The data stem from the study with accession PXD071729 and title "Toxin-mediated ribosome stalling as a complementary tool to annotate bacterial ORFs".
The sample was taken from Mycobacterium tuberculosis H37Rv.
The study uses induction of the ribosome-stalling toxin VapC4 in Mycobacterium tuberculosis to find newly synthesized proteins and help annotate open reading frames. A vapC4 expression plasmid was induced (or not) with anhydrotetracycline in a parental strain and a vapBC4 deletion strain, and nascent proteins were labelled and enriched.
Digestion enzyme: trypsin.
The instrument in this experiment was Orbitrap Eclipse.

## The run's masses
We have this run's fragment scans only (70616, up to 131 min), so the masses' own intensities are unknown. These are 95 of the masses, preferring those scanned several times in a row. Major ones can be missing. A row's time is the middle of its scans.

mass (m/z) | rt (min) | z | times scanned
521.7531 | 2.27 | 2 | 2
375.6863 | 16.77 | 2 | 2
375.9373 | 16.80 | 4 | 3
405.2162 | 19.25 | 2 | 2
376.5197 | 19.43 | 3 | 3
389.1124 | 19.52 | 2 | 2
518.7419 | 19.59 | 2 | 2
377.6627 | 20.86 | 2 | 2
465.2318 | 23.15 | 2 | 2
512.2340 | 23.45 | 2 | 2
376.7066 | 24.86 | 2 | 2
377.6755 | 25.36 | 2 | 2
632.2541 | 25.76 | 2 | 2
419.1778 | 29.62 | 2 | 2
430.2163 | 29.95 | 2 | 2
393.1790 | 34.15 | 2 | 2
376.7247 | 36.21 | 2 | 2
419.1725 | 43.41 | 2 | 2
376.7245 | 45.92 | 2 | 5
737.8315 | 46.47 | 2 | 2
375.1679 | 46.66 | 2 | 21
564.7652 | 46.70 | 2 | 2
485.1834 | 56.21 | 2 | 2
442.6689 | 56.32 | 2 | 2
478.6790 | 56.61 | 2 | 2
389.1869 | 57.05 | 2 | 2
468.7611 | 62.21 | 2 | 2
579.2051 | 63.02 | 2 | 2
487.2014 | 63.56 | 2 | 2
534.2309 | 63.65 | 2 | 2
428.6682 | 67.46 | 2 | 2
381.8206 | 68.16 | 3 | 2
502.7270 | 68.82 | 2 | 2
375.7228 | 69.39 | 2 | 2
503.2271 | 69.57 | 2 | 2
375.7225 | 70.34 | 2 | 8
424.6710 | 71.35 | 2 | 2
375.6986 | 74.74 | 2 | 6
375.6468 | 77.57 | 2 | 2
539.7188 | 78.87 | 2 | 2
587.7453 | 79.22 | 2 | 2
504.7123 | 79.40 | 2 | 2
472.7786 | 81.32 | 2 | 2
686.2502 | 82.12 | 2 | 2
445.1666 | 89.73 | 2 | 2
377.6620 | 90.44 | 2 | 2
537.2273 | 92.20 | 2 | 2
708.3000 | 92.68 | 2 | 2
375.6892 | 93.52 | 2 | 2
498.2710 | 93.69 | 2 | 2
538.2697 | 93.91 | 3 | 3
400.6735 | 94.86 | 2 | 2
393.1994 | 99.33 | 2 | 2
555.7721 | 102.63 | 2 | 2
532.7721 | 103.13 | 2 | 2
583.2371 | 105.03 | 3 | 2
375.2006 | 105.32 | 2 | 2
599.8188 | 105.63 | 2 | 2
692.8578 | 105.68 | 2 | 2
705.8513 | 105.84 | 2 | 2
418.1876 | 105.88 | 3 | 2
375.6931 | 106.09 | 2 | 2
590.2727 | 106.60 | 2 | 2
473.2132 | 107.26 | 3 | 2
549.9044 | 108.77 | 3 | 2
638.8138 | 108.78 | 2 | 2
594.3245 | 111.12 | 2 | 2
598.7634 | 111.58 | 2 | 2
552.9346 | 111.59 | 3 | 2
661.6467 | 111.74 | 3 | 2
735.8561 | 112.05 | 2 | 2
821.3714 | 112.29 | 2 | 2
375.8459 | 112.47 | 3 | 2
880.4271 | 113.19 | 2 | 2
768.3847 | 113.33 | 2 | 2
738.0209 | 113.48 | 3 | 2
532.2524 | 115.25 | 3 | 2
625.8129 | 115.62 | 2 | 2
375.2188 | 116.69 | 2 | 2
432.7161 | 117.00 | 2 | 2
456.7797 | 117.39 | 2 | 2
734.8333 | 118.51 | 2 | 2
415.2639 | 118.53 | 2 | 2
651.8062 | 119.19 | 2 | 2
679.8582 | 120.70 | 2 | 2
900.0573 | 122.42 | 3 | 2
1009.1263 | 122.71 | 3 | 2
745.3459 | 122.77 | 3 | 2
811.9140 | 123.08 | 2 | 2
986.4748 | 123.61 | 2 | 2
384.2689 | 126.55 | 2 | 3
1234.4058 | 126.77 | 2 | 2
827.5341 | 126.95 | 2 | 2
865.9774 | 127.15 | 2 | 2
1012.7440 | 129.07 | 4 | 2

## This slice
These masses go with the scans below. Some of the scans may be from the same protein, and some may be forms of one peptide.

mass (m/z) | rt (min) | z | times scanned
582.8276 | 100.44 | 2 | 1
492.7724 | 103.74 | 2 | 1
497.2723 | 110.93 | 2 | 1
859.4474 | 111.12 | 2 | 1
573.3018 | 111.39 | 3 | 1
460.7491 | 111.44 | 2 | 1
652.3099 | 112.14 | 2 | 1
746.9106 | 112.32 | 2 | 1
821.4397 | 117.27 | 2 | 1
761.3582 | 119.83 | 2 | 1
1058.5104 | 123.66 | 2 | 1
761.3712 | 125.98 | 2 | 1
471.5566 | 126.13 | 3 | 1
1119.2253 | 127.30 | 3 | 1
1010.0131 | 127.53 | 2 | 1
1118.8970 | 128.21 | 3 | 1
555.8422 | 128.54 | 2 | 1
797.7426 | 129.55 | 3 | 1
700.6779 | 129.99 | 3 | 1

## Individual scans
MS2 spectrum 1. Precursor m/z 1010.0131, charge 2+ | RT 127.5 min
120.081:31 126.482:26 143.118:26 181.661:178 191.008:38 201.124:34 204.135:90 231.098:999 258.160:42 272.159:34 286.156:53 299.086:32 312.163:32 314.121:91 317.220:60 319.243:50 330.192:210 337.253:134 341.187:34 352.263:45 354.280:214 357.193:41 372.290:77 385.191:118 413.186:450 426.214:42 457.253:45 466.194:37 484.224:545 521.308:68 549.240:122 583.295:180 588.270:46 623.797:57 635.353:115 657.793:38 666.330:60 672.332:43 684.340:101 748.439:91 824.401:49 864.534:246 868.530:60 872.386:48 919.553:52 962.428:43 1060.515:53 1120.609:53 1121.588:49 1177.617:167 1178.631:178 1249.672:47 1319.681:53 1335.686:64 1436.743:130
Peptide candidates:
  C[Pyro-carbamidomethyl]VAVAVTSAGSDAVINGFIGK | 0.70
Assignments: y2 = 204.135, y3 = 317.220, y5 = 521.308, y6 = 635.353, y7 = 748.439, y11 = 1120.609, y12 = 1177.617, y14 = 1335.686, y15 = 1436.743, b3 = 314.121, b4 = 413.186, b5 = 484.224, b6 = 583.295, b7 = 684.340, b7-18 = 666.330, b9-18 = 824.401, a4 = 385.191, int AVT = 272.159, Imm-F = 120.081

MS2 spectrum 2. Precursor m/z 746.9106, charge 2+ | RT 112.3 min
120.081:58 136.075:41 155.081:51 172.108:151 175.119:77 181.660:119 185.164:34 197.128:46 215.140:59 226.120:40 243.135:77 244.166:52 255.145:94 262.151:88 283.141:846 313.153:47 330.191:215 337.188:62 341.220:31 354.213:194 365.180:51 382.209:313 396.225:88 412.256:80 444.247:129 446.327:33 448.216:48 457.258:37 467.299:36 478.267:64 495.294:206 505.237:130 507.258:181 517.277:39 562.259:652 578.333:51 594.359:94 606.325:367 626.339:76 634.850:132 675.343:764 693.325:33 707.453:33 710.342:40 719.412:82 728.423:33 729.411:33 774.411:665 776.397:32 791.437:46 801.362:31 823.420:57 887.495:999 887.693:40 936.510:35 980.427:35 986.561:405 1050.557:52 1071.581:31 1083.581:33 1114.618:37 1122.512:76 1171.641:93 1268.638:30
Peptide candidates:
  [Gln->pyro-Glu]-QLPGQVLVLGGGESR | 0.99
Assignments: y1 = 175.119, y2 = 262.151, y4 = 448.216, y5 = 505.237, y6 = 562.259, y7 = 675.343, y8 = 774.411, y9 = 887.495, y9^2+ = 444.247, y10 = 986.561, y11 = 1114.618, y12 = 1171.641, y13^2+ = 634.850, b5 = 507.258, b6 = 606.325, b7 = 719.412, y13-17^2+ = 626.339, a2 = 197.128, a6 = 578.333, int PG = 155.081, int PGQ = 283.141, int QVL = 341.220, int PGQV = 382.209, int LPGQ = 396.225, int PGQVL = 495.294, int PGQVLV = 594.359

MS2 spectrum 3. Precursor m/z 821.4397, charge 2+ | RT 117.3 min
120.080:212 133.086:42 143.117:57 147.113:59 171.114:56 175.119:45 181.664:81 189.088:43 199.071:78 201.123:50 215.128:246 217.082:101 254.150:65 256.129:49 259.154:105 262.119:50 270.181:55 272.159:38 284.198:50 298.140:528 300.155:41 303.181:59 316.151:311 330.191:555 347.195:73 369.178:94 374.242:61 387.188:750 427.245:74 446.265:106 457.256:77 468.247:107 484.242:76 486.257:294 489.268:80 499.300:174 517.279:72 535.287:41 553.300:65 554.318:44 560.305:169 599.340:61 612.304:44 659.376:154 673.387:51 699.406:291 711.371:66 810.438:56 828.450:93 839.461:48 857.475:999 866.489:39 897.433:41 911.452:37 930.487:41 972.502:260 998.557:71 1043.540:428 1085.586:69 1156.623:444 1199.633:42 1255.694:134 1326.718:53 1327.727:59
Peptide candidates:
  DTVAVIADPSIADQVK | 0.99
Assignments: y1 = 147.113, y3 = 374.242, y4 = 489.268, y5 = 560.305, y6 = 673.387, y8 = 857.475, y9 = 972.502, y10 = 1043.540, y11 = 1156.623, y12 = 1255.694, y13 = 1326.718, b2 = 217.082, b3 = 316.151, b4 = 387.188, b5 = 486.257, b6 = 599.340, y8-18 = 839.461, b2-18 = 199.071, b3-18 = 298.140, b4-18 = 369.178, b5-18 = 468.247, a2 = 189.088, int VA-28 = 143.117, int VA = 171.114, int TV = 201.123, int TVA-18 = 254.150, int VAV = 270.181, int TVA = 272.159, int AVI = 284.198, int IAD = 300.155, int PSIAD = 484.242, int PSIADQ = 612.304, y13 isotope = 1327.727

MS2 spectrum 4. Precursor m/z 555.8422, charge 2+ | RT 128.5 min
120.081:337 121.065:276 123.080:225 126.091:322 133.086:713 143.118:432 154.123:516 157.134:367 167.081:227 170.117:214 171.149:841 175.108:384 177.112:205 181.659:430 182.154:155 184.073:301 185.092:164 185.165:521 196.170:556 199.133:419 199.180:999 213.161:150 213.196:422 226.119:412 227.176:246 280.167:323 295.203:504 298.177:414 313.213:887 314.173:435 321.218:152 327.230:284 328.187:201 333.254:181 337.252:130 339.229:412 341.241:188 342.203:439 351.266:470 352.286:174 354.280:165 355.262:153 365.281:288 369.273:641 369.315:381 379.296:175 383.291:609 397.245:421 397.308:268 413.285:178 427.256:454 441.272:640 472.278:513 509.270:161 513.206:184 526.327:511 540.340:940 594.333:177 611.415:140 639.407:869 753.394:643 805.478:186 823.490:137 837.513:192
Peptide candidates:
  LIDVVVPSLVG | 0.99
Assignments: y2 = 175.108, y5 = 472.278, b2 = 227.176, b3 = 342.203, b4 = 441.272, b5 = 540.340, b6 = 639.407, b8 = 823.490, b8-18 = 805.478, a2 = 199.180, a6 = 611.415, int PSL-18 = 280.167, int PSL = 298.177, int DVV = 314.173, int IDV = 328.187, int VPSL = 397.245, int IDVV = 427.256

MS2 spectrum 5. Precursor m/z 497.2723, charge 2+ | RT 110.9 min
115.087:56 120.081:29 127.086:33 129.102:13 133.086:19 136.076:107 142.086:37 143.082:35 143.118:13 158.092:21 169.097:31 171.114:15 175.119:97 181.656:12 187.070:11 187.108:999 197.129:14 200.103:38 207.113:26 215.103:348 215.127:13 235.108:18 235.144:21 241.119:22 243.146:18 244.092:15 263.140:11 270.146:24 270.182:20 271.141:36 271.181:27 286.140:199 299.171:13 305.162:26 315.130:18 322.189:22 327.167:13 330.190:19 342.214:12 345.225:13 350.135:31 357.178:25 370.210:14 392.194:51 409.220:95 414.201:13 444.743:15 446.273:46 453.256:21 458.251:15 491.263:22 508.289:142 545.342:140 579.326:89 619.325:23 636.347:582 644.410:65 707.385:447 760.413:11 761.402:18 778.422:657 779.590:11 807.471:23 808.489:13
Peptide candidates:
  ADYVVTAVR | 0.90
Assignments: y1 = 175.119, y3 = 345.225, y4 = 446.273, y5 = 545.342, y6 = 644.410, y7 = 807.471, b2 = 187.070, b3 = 350.135, y1-17 = 158.092, y4-17^2+ = 215.127, Imm-Y = 136.076
Likely interfering peptide: DVAAGAVSFR, charge 2, m/z 496.76; its peaks: b2 = 215.103, b3 = 286.140, y2 = 322.189, b4 = 357.178, y3 = 409.220, b5 = 414.201, y4 = 508.289, y5 = 579.326, y6 = 636.347, y7 = 707.385, y8 = 778.422

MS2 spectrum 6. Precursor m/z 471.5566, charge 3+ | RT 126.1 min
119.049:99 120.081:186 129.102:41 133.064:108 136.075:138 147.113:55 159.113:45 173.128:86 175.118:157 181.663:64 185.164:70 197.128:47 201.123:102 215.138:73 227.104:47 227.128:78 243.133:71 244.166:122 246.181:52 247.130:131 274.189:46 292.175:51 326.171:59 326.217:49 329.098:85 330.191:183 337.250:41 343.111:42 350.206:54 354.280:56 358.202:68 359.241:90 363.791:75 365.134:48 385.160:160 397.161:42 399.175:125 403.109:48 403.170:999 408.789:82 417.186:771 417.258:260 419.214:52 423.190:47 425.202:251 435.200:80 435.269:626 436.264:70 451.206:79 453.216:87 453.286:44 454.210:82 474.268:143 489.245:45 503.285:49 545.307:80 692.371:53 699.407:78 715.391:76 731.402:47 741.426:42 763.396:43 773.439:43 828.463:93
Peptide candidates:
  VTTC[Carbamidomethyl]EEFADALR with an M+1 precursor | 0.90
Assignments: y1 = 175.118, y3 = 359.241, y4 = 474.268, y5 = 545.307, y6 = 692.371, b2 = 201.123, a2 = 173.128, Imm-F = 120.081

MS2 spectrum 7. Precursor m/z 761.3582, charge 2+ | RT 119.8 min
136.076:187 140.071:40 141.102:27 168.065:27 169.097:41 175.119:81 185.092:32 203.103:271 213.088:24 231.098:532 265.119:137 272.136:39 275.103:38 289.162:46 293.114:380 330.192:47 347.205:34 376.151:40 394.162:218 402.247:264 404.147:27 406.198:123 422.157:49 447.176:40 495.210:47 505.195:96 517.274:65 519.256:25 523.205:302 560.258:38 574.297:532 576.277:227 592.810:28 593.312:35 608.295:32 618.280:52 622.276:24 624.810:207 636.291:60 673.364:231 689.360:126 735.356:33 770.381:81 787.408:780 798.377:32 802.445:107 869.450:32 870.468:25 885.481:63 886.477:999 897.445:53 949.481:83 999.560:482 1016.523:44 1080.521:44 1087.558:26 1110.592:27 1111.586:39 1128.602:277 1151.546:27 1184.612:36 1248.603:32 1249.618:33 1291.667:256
Peptide candidates:
  SGEPAMM[Oxidation]LIGGDATR | 0.90
Assignments: y1 = 175.119, y3 = 347.205, y5 = 519.256, y6 = 576.277, y7 = 689.360, y8 = 802.445, y9 = 949.481, y10 = 1080.521, y12 = 1248.603, y12^2+ = 624.810, y9-64 = 885.481, y10-64 = 1016.523, y11-64 = 1087.558, y12-64 = 1184.612, y12-64^2+ = 592.810, y12-64^2+ isotope = 593.312
Likely interfering peptide: TEYEIVNVGDINR, charge 2, m/z 761.38; its peaks: b2 = 231.098, y2 = 289.162, b3 = 394.162, y3 = 402.247, y4 = 517.274, b4 = 523.205, y5 = 574.297, b5 = 636.291, y6 = 673.364, b6 = 735.356, y7 = 787.408, y8 = 886.477, y9 = 999.560, y10 = 1128.602, y11 = 1291.667

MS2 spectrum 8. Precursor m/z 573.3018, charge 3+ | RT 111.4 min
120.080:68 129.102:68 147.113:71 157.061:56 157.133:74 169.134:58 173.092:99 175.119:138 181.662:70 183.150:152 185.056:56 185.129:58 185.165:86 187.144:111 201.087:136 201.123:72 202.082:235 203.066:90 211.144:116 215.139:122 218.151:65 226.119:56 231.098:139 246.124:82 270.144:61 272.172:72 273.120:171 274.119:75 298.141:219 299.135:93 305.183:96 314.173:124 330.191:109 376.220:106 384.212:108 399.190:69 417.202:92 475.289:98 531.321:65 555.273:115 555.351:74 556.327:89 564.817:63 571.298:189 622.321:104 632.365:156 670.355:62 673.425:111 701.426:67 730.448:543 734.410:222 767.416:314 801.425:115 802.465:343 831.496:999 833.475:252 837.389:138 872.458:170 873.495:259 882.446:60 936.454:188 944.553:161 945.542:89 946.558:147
Peptide candidates:
  TEVPAGPLADPVNGQPR | 0.99
Assignments: y1 = 175.119, y2 = 272.172, y5 = 571.298, y7 = 767.416, y7^2+ = 384.212, y8 = 882.446, b2 = 231.098, b6 = 555.273, y9-17 = 936.454

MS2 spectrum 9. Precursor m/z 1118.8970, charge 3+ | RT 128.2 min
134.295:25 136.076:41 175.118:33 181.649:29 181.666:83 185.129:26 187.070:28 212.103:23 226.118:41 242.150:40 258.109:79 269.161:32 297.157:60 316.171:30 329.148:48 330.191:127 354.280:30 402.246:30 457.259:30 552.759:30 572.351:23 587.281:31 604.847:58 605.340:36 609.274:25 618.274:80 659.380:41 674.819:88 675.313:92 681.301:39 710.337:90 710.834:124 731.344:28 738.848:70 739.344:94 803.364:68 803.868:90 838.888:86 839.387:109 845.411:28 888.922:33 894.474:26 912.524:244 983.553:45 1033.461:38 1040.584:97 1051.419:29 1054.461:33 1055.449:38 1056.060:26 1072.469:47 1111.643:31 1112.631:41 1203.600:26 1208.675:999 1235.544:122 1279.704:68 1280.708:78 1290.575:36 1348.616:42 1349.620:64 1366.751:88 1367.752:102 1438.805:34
Peptide candidates:
  LAMPSSGNGDAAYLAGEAVAAASAPAGAPATAGIGAVR | 0.90
Assignments: y1 = 175.118, y4 = 402.246, y6 = 572.351, y10 = 912.524, y11 = 983.553, y12 = 1040.584, y13 = 1111.643, y14 = 1208.675, y14^2+ = 604.847, y15 = 1279.704, y16 = 1366.751, b2 = 185.129, b3 = 316.171, b6 = 587.281, b12 = 1072.469, b13 = 1235.544, b14 = 1348.616, b12-18 = 1054.461, b12-17 = 1055.449, int DA = 187.070, int PAG = 226.118, int LAG = 242.150, int DAA = 258.109, int APAG = 297.157, int PSSG = 329.148, Imm-Y = 136.076, y15 isotope = 1280.708, b14 isotope = 1349.620, y16 isotope = 1367.752

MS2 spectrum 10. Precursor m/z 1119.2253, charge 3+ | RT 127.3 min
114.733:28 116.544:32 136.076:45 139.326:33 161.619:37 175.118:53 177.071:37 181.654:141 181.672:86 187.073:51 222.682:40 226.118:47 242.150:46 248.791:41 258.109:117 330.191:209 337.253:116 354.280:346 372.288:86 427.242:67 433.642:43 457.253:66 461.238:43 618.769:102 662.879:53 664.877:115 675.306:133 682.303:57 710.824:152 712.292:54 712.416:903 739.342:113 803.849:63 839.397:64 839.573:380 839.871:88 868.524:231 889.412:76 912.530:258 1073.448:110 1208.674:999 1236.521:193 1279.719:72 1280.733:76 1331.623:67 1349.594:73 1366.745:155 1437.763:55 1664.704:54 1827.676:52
Compared with scan 9, the neutral mass is about 0.98 Da heavier. Recurring here: scan 9's y1, y10, y14, y15 and y16. Shifted by that mass: scan 9's b12 to 1073.448, b13 to 1236.521, b14 to 1349.594.
Peptide candidates:
  LAMPSSGN[Deamidated]GDAAYLAGEAVAAASAPAGAPATAGIGAVR | 0.50
Assignments: y1 = 175.118, y10 = 912.530, y14 = 1208.674, y15 = 1279.719, y16 = 1366.745, y17 = 1437.763, b12 = 1073.448, b13 = 1236.521, b14 = 1349.594, int PAG = 226.118, int LAG = 242.150, int DAA = 258.109, Imm-Y = 136.076, y15 isotope = 1280.733

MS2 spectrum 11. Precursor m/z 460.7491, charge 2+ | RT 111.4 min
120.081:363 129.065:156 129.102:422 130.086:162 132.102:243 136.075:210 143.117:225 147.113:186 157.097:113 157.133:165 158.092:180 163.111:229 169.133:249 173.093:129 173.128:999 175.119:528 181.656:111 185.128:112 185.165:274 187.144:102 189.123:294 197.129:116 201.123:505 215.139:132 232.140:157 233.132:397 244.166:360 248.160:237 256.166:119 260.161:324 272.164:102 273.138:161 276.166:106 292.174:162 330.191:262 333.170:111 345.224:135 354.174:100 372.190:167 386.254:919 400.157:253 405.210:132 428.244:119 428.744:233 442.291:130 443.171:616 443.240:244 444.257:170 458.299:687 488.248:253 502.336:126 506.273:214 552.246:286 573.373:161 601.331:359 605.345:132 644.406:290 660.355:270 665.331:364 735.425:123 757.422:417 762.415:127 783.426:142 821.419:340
Peptide candidates:
  VGVLM[Oxidation]ETR | 0.99
Assignments: y1 = 175.119, y2 = 276.166, y3 = 405.210, y4 = 552.246, y5 = 665.331, y5^2+ = 333.170, y7 = 821.419, b2 = 157.097, b3 = 256.166, y1-17 = 158.092, y4-64 = 488.248, y5-64 = 601.331, y7-64 = 757.422, a2 = 129.102

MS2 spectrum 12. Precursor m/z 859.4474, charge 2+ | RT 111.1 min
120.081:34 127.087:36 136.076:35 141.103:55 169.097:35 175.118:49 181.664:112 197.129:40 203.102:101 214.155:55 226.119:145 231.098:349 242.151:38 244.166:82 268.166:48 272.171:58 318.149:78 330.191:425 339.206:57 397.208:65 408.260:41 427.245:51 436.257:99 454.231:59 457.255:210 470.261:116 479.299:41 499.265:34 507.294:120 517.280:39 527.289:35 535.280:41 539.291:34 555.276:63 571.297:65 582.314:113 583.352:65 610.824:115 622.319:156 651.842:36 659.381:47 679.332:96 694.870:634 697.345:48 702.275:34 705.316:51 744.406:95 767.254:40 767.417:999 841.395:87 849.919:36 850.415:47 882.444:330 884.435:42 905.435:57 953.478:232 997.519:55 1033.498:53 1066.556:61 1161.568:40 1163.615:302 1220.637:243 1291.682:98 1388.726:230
Same neutral mass as scan 8, in a different charge state and at about the same time. Shared peaks include scan 8's b2, b6, y1, y2, y5, y7 and y8.
Peptide candidates:
  TEVPAGPLADPVNGQPR | 0.99
Assignments: y1 = 175.118, y2 = 272.171, y4 = 457.255, y5 = 571.297, y7 = 767.417, y8 = 882.444, y9 = 953.478, y10 = 1066.556, y11 = 1163.615, y11^2+ = 582.314, y12 = 1220.637, y12^2+ = 610.824, y13 = 1291.682, y14 = 1388.726, y14^2+ = 694.870, y15^2+ = 744.406, b2 = 231.098, b6 = 555.276, a2 = 203.102, int PA-28 = 141.103, int PA = 169.097, int VP = 197.129, int QP = 226.119, int VPA = 268.166, int EVPA = 397.208, int PAGPL = 436.257, int PAGPLA = 507.294

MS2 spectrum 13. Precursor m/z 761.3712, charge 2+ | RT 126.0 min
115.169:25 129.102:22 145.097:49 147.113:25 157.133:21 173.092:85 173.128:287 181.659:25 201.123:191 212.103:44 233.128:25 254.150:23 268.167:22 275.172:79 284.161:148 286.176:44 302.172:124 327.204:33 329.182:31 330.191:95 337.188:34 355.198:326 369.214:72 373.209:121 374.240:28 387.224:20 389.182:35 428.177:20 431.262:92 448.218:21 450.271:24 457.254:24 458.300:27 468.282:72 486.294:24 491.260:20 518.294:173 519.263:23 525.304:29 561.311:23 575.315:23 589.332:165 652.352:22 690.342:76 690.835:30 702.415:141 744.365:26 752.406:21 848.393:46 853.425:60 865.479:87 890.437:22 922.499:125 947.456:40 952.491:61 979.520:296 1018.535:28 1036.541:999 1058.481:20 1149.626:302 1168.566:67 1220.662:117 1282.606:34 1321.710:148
Peptide candidates:
  AAPNSEVYEC[Carbamidomethyl]LIR | 0.90
Assignments: y4 = 561.311, y6 = 853.425, y7 = 952.491, y9 = 1168.566, y10 = 1282.606, y11^2+ = 690.342
Likely interfering peptide: TVTALGGGYLASGVGAK, charge 2, m/z 761.42; its peaks: y1 = 147.113, b2 = 201.123, y3 = 275.172, b3 = 302.172, b4 = 373.209, y4 = 374.240, y5 = 431.262, b5 = 486.294, y6 = 518.294, y7 = 589.332, y8 = 702.415, y9 = 865.479, y10 = 922.499, y11 = 979.520, y12 = 1036.541, y13 = 1149.626, y14 = 1220.662, y15 = 1321.710

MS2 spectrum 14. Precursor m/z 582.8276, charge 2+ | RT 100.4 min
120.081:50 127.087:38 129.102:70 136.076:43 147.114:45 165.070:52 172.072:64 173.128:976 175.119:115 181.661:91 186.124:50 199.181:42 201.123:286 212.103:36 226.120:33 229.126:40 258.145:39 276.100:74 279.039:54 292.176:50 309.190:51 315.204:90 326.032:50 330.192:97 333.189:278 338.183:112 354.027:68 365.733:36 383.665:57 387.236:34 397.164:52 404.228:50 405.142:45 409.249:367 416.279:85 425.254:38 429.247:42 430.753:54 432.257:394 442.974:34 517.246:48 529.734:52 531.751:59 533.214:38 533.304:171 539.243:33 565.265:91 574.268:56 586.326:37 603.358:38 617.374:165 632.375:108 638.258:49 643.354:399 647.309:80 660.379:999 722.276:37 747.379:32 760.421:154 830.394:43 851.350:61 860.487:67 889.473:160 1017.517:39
Peptide candidates: not identified

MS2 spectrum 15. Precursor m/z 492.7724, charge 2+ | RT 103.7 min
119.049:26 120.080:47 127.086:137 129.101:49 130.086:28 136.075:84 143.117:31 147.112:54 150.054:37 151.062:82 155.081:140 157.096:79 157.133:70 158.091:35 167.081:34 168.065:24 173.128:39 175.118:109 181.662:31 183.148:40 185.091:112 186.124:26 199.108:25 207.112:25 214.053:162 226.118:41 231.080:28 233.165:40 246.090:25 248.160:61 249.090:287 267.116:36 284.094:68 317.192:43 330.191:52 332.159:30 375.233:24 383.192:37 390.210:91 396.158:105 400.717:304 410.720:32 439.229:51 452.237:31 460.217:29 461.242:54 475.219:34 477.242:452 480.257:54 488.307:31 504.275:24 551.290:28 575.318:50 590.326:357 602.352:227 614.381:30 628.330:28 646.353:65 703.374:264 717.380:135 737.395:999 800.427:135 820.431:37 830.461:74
Peptide candidates:
  GPIDPTASVK | 0.90
Assignments: y1 = 147.112, y6 = 602.352, y7 = 717.380, y8 = 830.461, b2 = 155.081, b4 = 383.192, y1-18 = 129.101, y1-17 = 130.086, b9-18 = 820.431, a2 = 127.086
Likely interfering peptide: TM[Oxidation]FISGASR, charge 2, m/z 493.24; its peaks: y1 = 175.118, b2 = 249.090, y4 = 390.210, b3 = 396.158, y5 = 477.242, y6 = 590.326, y7 = 737.395

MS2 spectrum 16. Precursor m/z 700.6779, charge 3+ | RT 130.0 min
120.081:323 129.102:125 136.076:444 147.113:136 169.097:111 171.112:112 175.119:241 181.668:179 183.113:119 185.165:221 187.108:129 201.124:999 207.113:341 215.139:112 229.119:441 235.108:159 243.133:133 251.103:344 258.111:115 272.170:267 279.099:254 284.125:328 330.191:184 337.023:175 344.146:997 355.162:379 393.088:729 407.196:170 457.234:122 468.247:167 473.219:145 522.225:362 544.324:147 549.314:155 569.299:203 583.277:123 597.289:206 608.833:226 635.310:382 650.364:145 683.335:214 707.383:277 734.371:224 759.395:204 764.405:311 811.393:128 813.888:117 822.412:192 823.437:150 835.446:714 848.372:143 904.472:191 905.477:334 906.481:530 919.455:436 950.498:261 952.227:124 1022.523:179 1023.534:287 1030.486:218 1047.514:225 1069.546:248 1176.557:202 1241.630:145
Peptide candidates:
  DLDLPADALEQGQVIDMEK | 0.99
Assignments: y1 = 147.113, y3 = 407.196, y4 = 522.225, y5 = 635.310, y6 = 734.371, y8 = 919.455, y9 = 1047.514, y10 = 1176.557, y15^2+ = 822.412, b2 = 229.119, b3 = 344.146, b4 = 457.234, b8 = 811.393, y1-18 = 129.102, y9-17 = 1030.486, y15-17^2+ = 813.888, a2 = 201.124, int ADA = 258.111, int PAD = 284.125, int PADA = 355.162, int PADAL = 468.247, int PADALE = 597.289

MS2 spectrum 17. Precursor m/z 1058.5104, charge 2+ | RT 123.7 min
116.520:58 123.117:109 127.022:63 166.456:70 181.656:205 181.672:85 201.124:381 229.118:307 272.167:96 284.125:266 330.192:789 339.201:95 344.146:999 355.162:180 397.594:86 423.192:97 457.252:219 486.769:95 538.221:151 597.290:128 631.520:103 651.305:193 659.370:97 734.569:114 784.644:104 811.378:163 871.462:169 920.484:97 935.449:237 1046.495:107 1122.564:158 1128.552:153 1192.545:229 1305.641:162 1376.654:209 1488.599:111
Against scan 16, the neutral mass is about 15.99 Da heavier. Recurring here: that scan's b2, b3 and b8. Moved by the same mass: that scan's y3 to 423.192, y4 to 538.221, y5 to 651.305, y8 to 935.449, y10 to 1192.545.
Peptide candidates:
  DLDLPADALEQGQVIDM[Oxidation]EK | 0.99
Assignments: y3 = 423.192, y4 = 538.221, y5 = 651.305, y8 = 935.449, y10 = 1192.545, y11 = 1305.641, y12 = 1376.654, b2 = 229.118, b3 = 344.146, b8 = 811.378, y9-17 = 1046.495, y10-64 = 1128.552, a2 = 201.124, int PAD = 284.125, int PADA = 355.162, int PADALE = 597.290

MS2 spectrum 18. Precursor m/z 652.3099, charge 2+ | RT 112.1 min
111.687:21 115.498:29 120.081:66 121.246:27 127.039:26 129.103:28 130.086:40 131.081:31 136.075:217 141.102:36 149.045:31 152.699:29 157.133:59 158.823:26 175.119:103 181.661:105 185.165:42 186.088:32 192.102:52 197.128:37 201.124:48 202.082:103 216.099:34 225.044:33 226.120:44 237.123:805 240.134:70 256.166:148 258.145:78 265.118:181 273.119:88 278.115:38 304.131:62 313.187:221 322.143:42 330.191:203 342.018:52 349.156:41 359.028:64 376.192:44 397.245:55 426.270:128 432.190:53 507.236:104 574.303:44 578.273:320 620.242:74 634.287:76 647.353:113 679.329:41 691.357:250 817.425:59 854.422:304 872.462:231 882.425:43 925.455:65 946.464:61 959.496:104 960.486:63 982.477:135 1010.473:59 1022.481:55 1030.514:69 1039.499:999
Peptide candidates:
  TYGGAYIAMNSR | 0.99
Assignments: y1 = 175.119, y3 = 376.192, y4 = 507.236, y5 = 578.273, y6 = 691.357, y7 = 854.422, y8 = 925.455, y9 = 982.477, y10 = 1039.499, b2 = 265.118, b3 = 322.143, y10-17 = 1022.481, b3-18 = 304.131, b5-18 = 432.190, a2 = 237.123, int GGA = 186.088, int NS = 202.082, int YGG = 278.115, Imm-Y = 136.075

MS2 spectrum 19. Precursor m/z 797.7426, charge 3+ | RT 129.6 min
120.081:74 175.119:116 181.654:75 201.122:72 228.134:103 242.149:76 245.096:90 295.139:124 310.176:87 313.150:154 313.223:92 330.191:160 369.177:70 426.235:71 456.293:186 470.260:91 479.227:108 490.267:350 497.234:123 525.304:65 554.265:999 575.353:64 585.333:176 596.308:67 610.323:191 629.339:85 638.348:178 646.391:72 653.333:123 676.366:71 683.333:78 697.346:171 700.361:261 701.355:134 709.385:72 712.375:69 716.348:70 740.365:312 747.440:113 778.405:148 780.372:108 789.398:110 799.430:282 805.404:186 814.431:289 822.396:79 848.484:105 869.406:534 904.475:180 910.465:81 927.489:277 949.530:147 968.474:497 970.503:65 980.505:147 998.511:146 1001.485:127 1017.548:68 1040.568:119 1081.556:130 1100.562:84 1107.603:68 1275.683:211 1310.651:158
Peptide candidates:
  LGGLETGSVPSPSQIVESVPM[Oxidation]YK | 0.99
Assignments: y2 = 310.176, y4 = 554.265, y5 = 653.333, y6 = 740.365, y7 = 869.406, y8 = 968.474, y9 = 1081.556, y12^2+ = 697.346, y14^2+ = 789.398, b3 = 228.134, b5 = 470.260, b9 = 814.431, b11 = 998.511, b14 = 1310.651, y4-64 = 490.267, y6-64 = 676.366, y7-64 = 805.404, y8-64 = 904.475, y10-18^2+ = 596.308, b7-18 = 610.323, b11-18 = 980.505, int QI = 242.149, int PM[Oxidation] = 245.096, int PSQ-18 = 295.139, int PSQ = 313.150, int PSPS = 369.177, int PSQI = 426.235, int PSPSQ = 497.234, int PSQIV = 525.304
Likely interfering peptide: YGPDVTTLATVPASATTTASLVTR, charge 3, m/z 798.42; its peaks: y1 = 175.119, y5 = 575.353, y6 = 646.391, y8 = 848.484, y9 = 949.530, y11 = 1107.603, y13 = 1275.683

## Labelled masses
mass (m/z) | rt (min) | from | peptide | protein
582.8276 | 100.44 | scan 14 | not assigned | -
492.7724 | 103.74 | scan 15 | GPIDPTASVK | Possible bifunctional enzyme long-chain acyl-CoA synthase and lipase (O33185)
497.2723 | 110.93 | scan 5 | ADYVVTAVR | fadE13
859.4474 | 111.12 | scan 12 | TEVPAGPLADPVNGQPR | Rv1836c
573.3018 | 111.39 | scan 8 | TEVPAGPLADPVNGQPR | Rv1836c
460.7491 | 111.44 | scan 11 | VGVLM[Oxidation]ETR | Possible bifunctional enzyme long-chain acyl-CoA synthase and lipase (O33185)
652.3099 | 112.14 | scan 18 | TYGGAYIAMNSR | accD6
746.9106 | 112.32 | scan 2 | [Gln->pyro-Glu]-QLPGQVLVLGGGESR | Possible bifunctional enzyme long-chain acyl-CoA synthase and lipase (O33185)
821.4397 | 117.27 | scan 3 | DTVAVIADPSIADQVK | Rv1836c
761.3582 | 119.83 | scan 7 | SGEPAMM[Oxidation]LIGGDATR | ilvX
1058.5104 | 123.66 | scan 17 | DLDLPADALEQGQVIDM[Oxidation]EK | Possible bifunctional enzyme long-chain acyl-CoA synthase and lipase (O33185)
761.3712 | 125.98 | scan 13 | AAPNSEVYEC[Carbamidomethyl]LIR | Possible bifunctional enzyme long-chain acyl-CoA synthase and lipase (O33185)
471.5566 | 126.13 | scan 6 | VTTC[Carbamidomethyl]EEFADALR with an M+1 precursor | ilvX
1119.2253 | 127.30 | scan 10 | LAMPSSGN[Deamidated]GDAAYLAGEAVAAASAPAGAPATAGIGAVR (uncertain) | Rv1836c, if the peptide is right
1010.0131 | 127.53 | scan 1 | C[Pyro-carbamidomethyl]VAVAVTSAGSDAVINGFIGK (uncertain) | Rv1836c, if the peptide is right
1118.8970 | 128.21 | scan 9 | LAMPSSGNGDAAYLAGEAVAAASAPAGAPATAGIGAVR | Rv1836c
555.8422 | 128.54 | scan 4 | LIDVVVPSLVG | ilvX
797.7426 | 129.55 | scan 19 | LGGLETGSVPSPSQIVESVPM[Oxidation]YK | Possible bifunctional enzyme long-chain acyl-CoA synthase and lipase (O33185)
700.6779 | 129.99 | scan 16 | DLDLPADALEQGQVIDMEK | Possible bifunctional enzyme long-chain acyl-CoA synthase and lipase (O33185)

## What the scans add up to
- Scans 2, 11, 13, 15, 16, 17 and 19: 6 peptides of Possible bifunctional enzyme long-chain acyl-CoA synthase and lipase (Rv1683, O33185). These scans cover residues 29-51, 323-335, 501-508, 558-591 and 823-832 of its 999 residues.
- Scans 3, 8, 9 and 12: 3 peptides of Uncharacterized protein Rv1836c (Rv1836c, P9WLQ9). These scans cover residues 159-174, 297-334 and 539-555 of its 677 residues. Scans 1 and 10 may belong here too.
- Scans 4, 6 and 7: 3 peptides of Putative acetolactate synthase large subunit IlvX (ilvX, O53554). These scans cover residues 193-207, 484-495 and 505-515 of its 515 residues.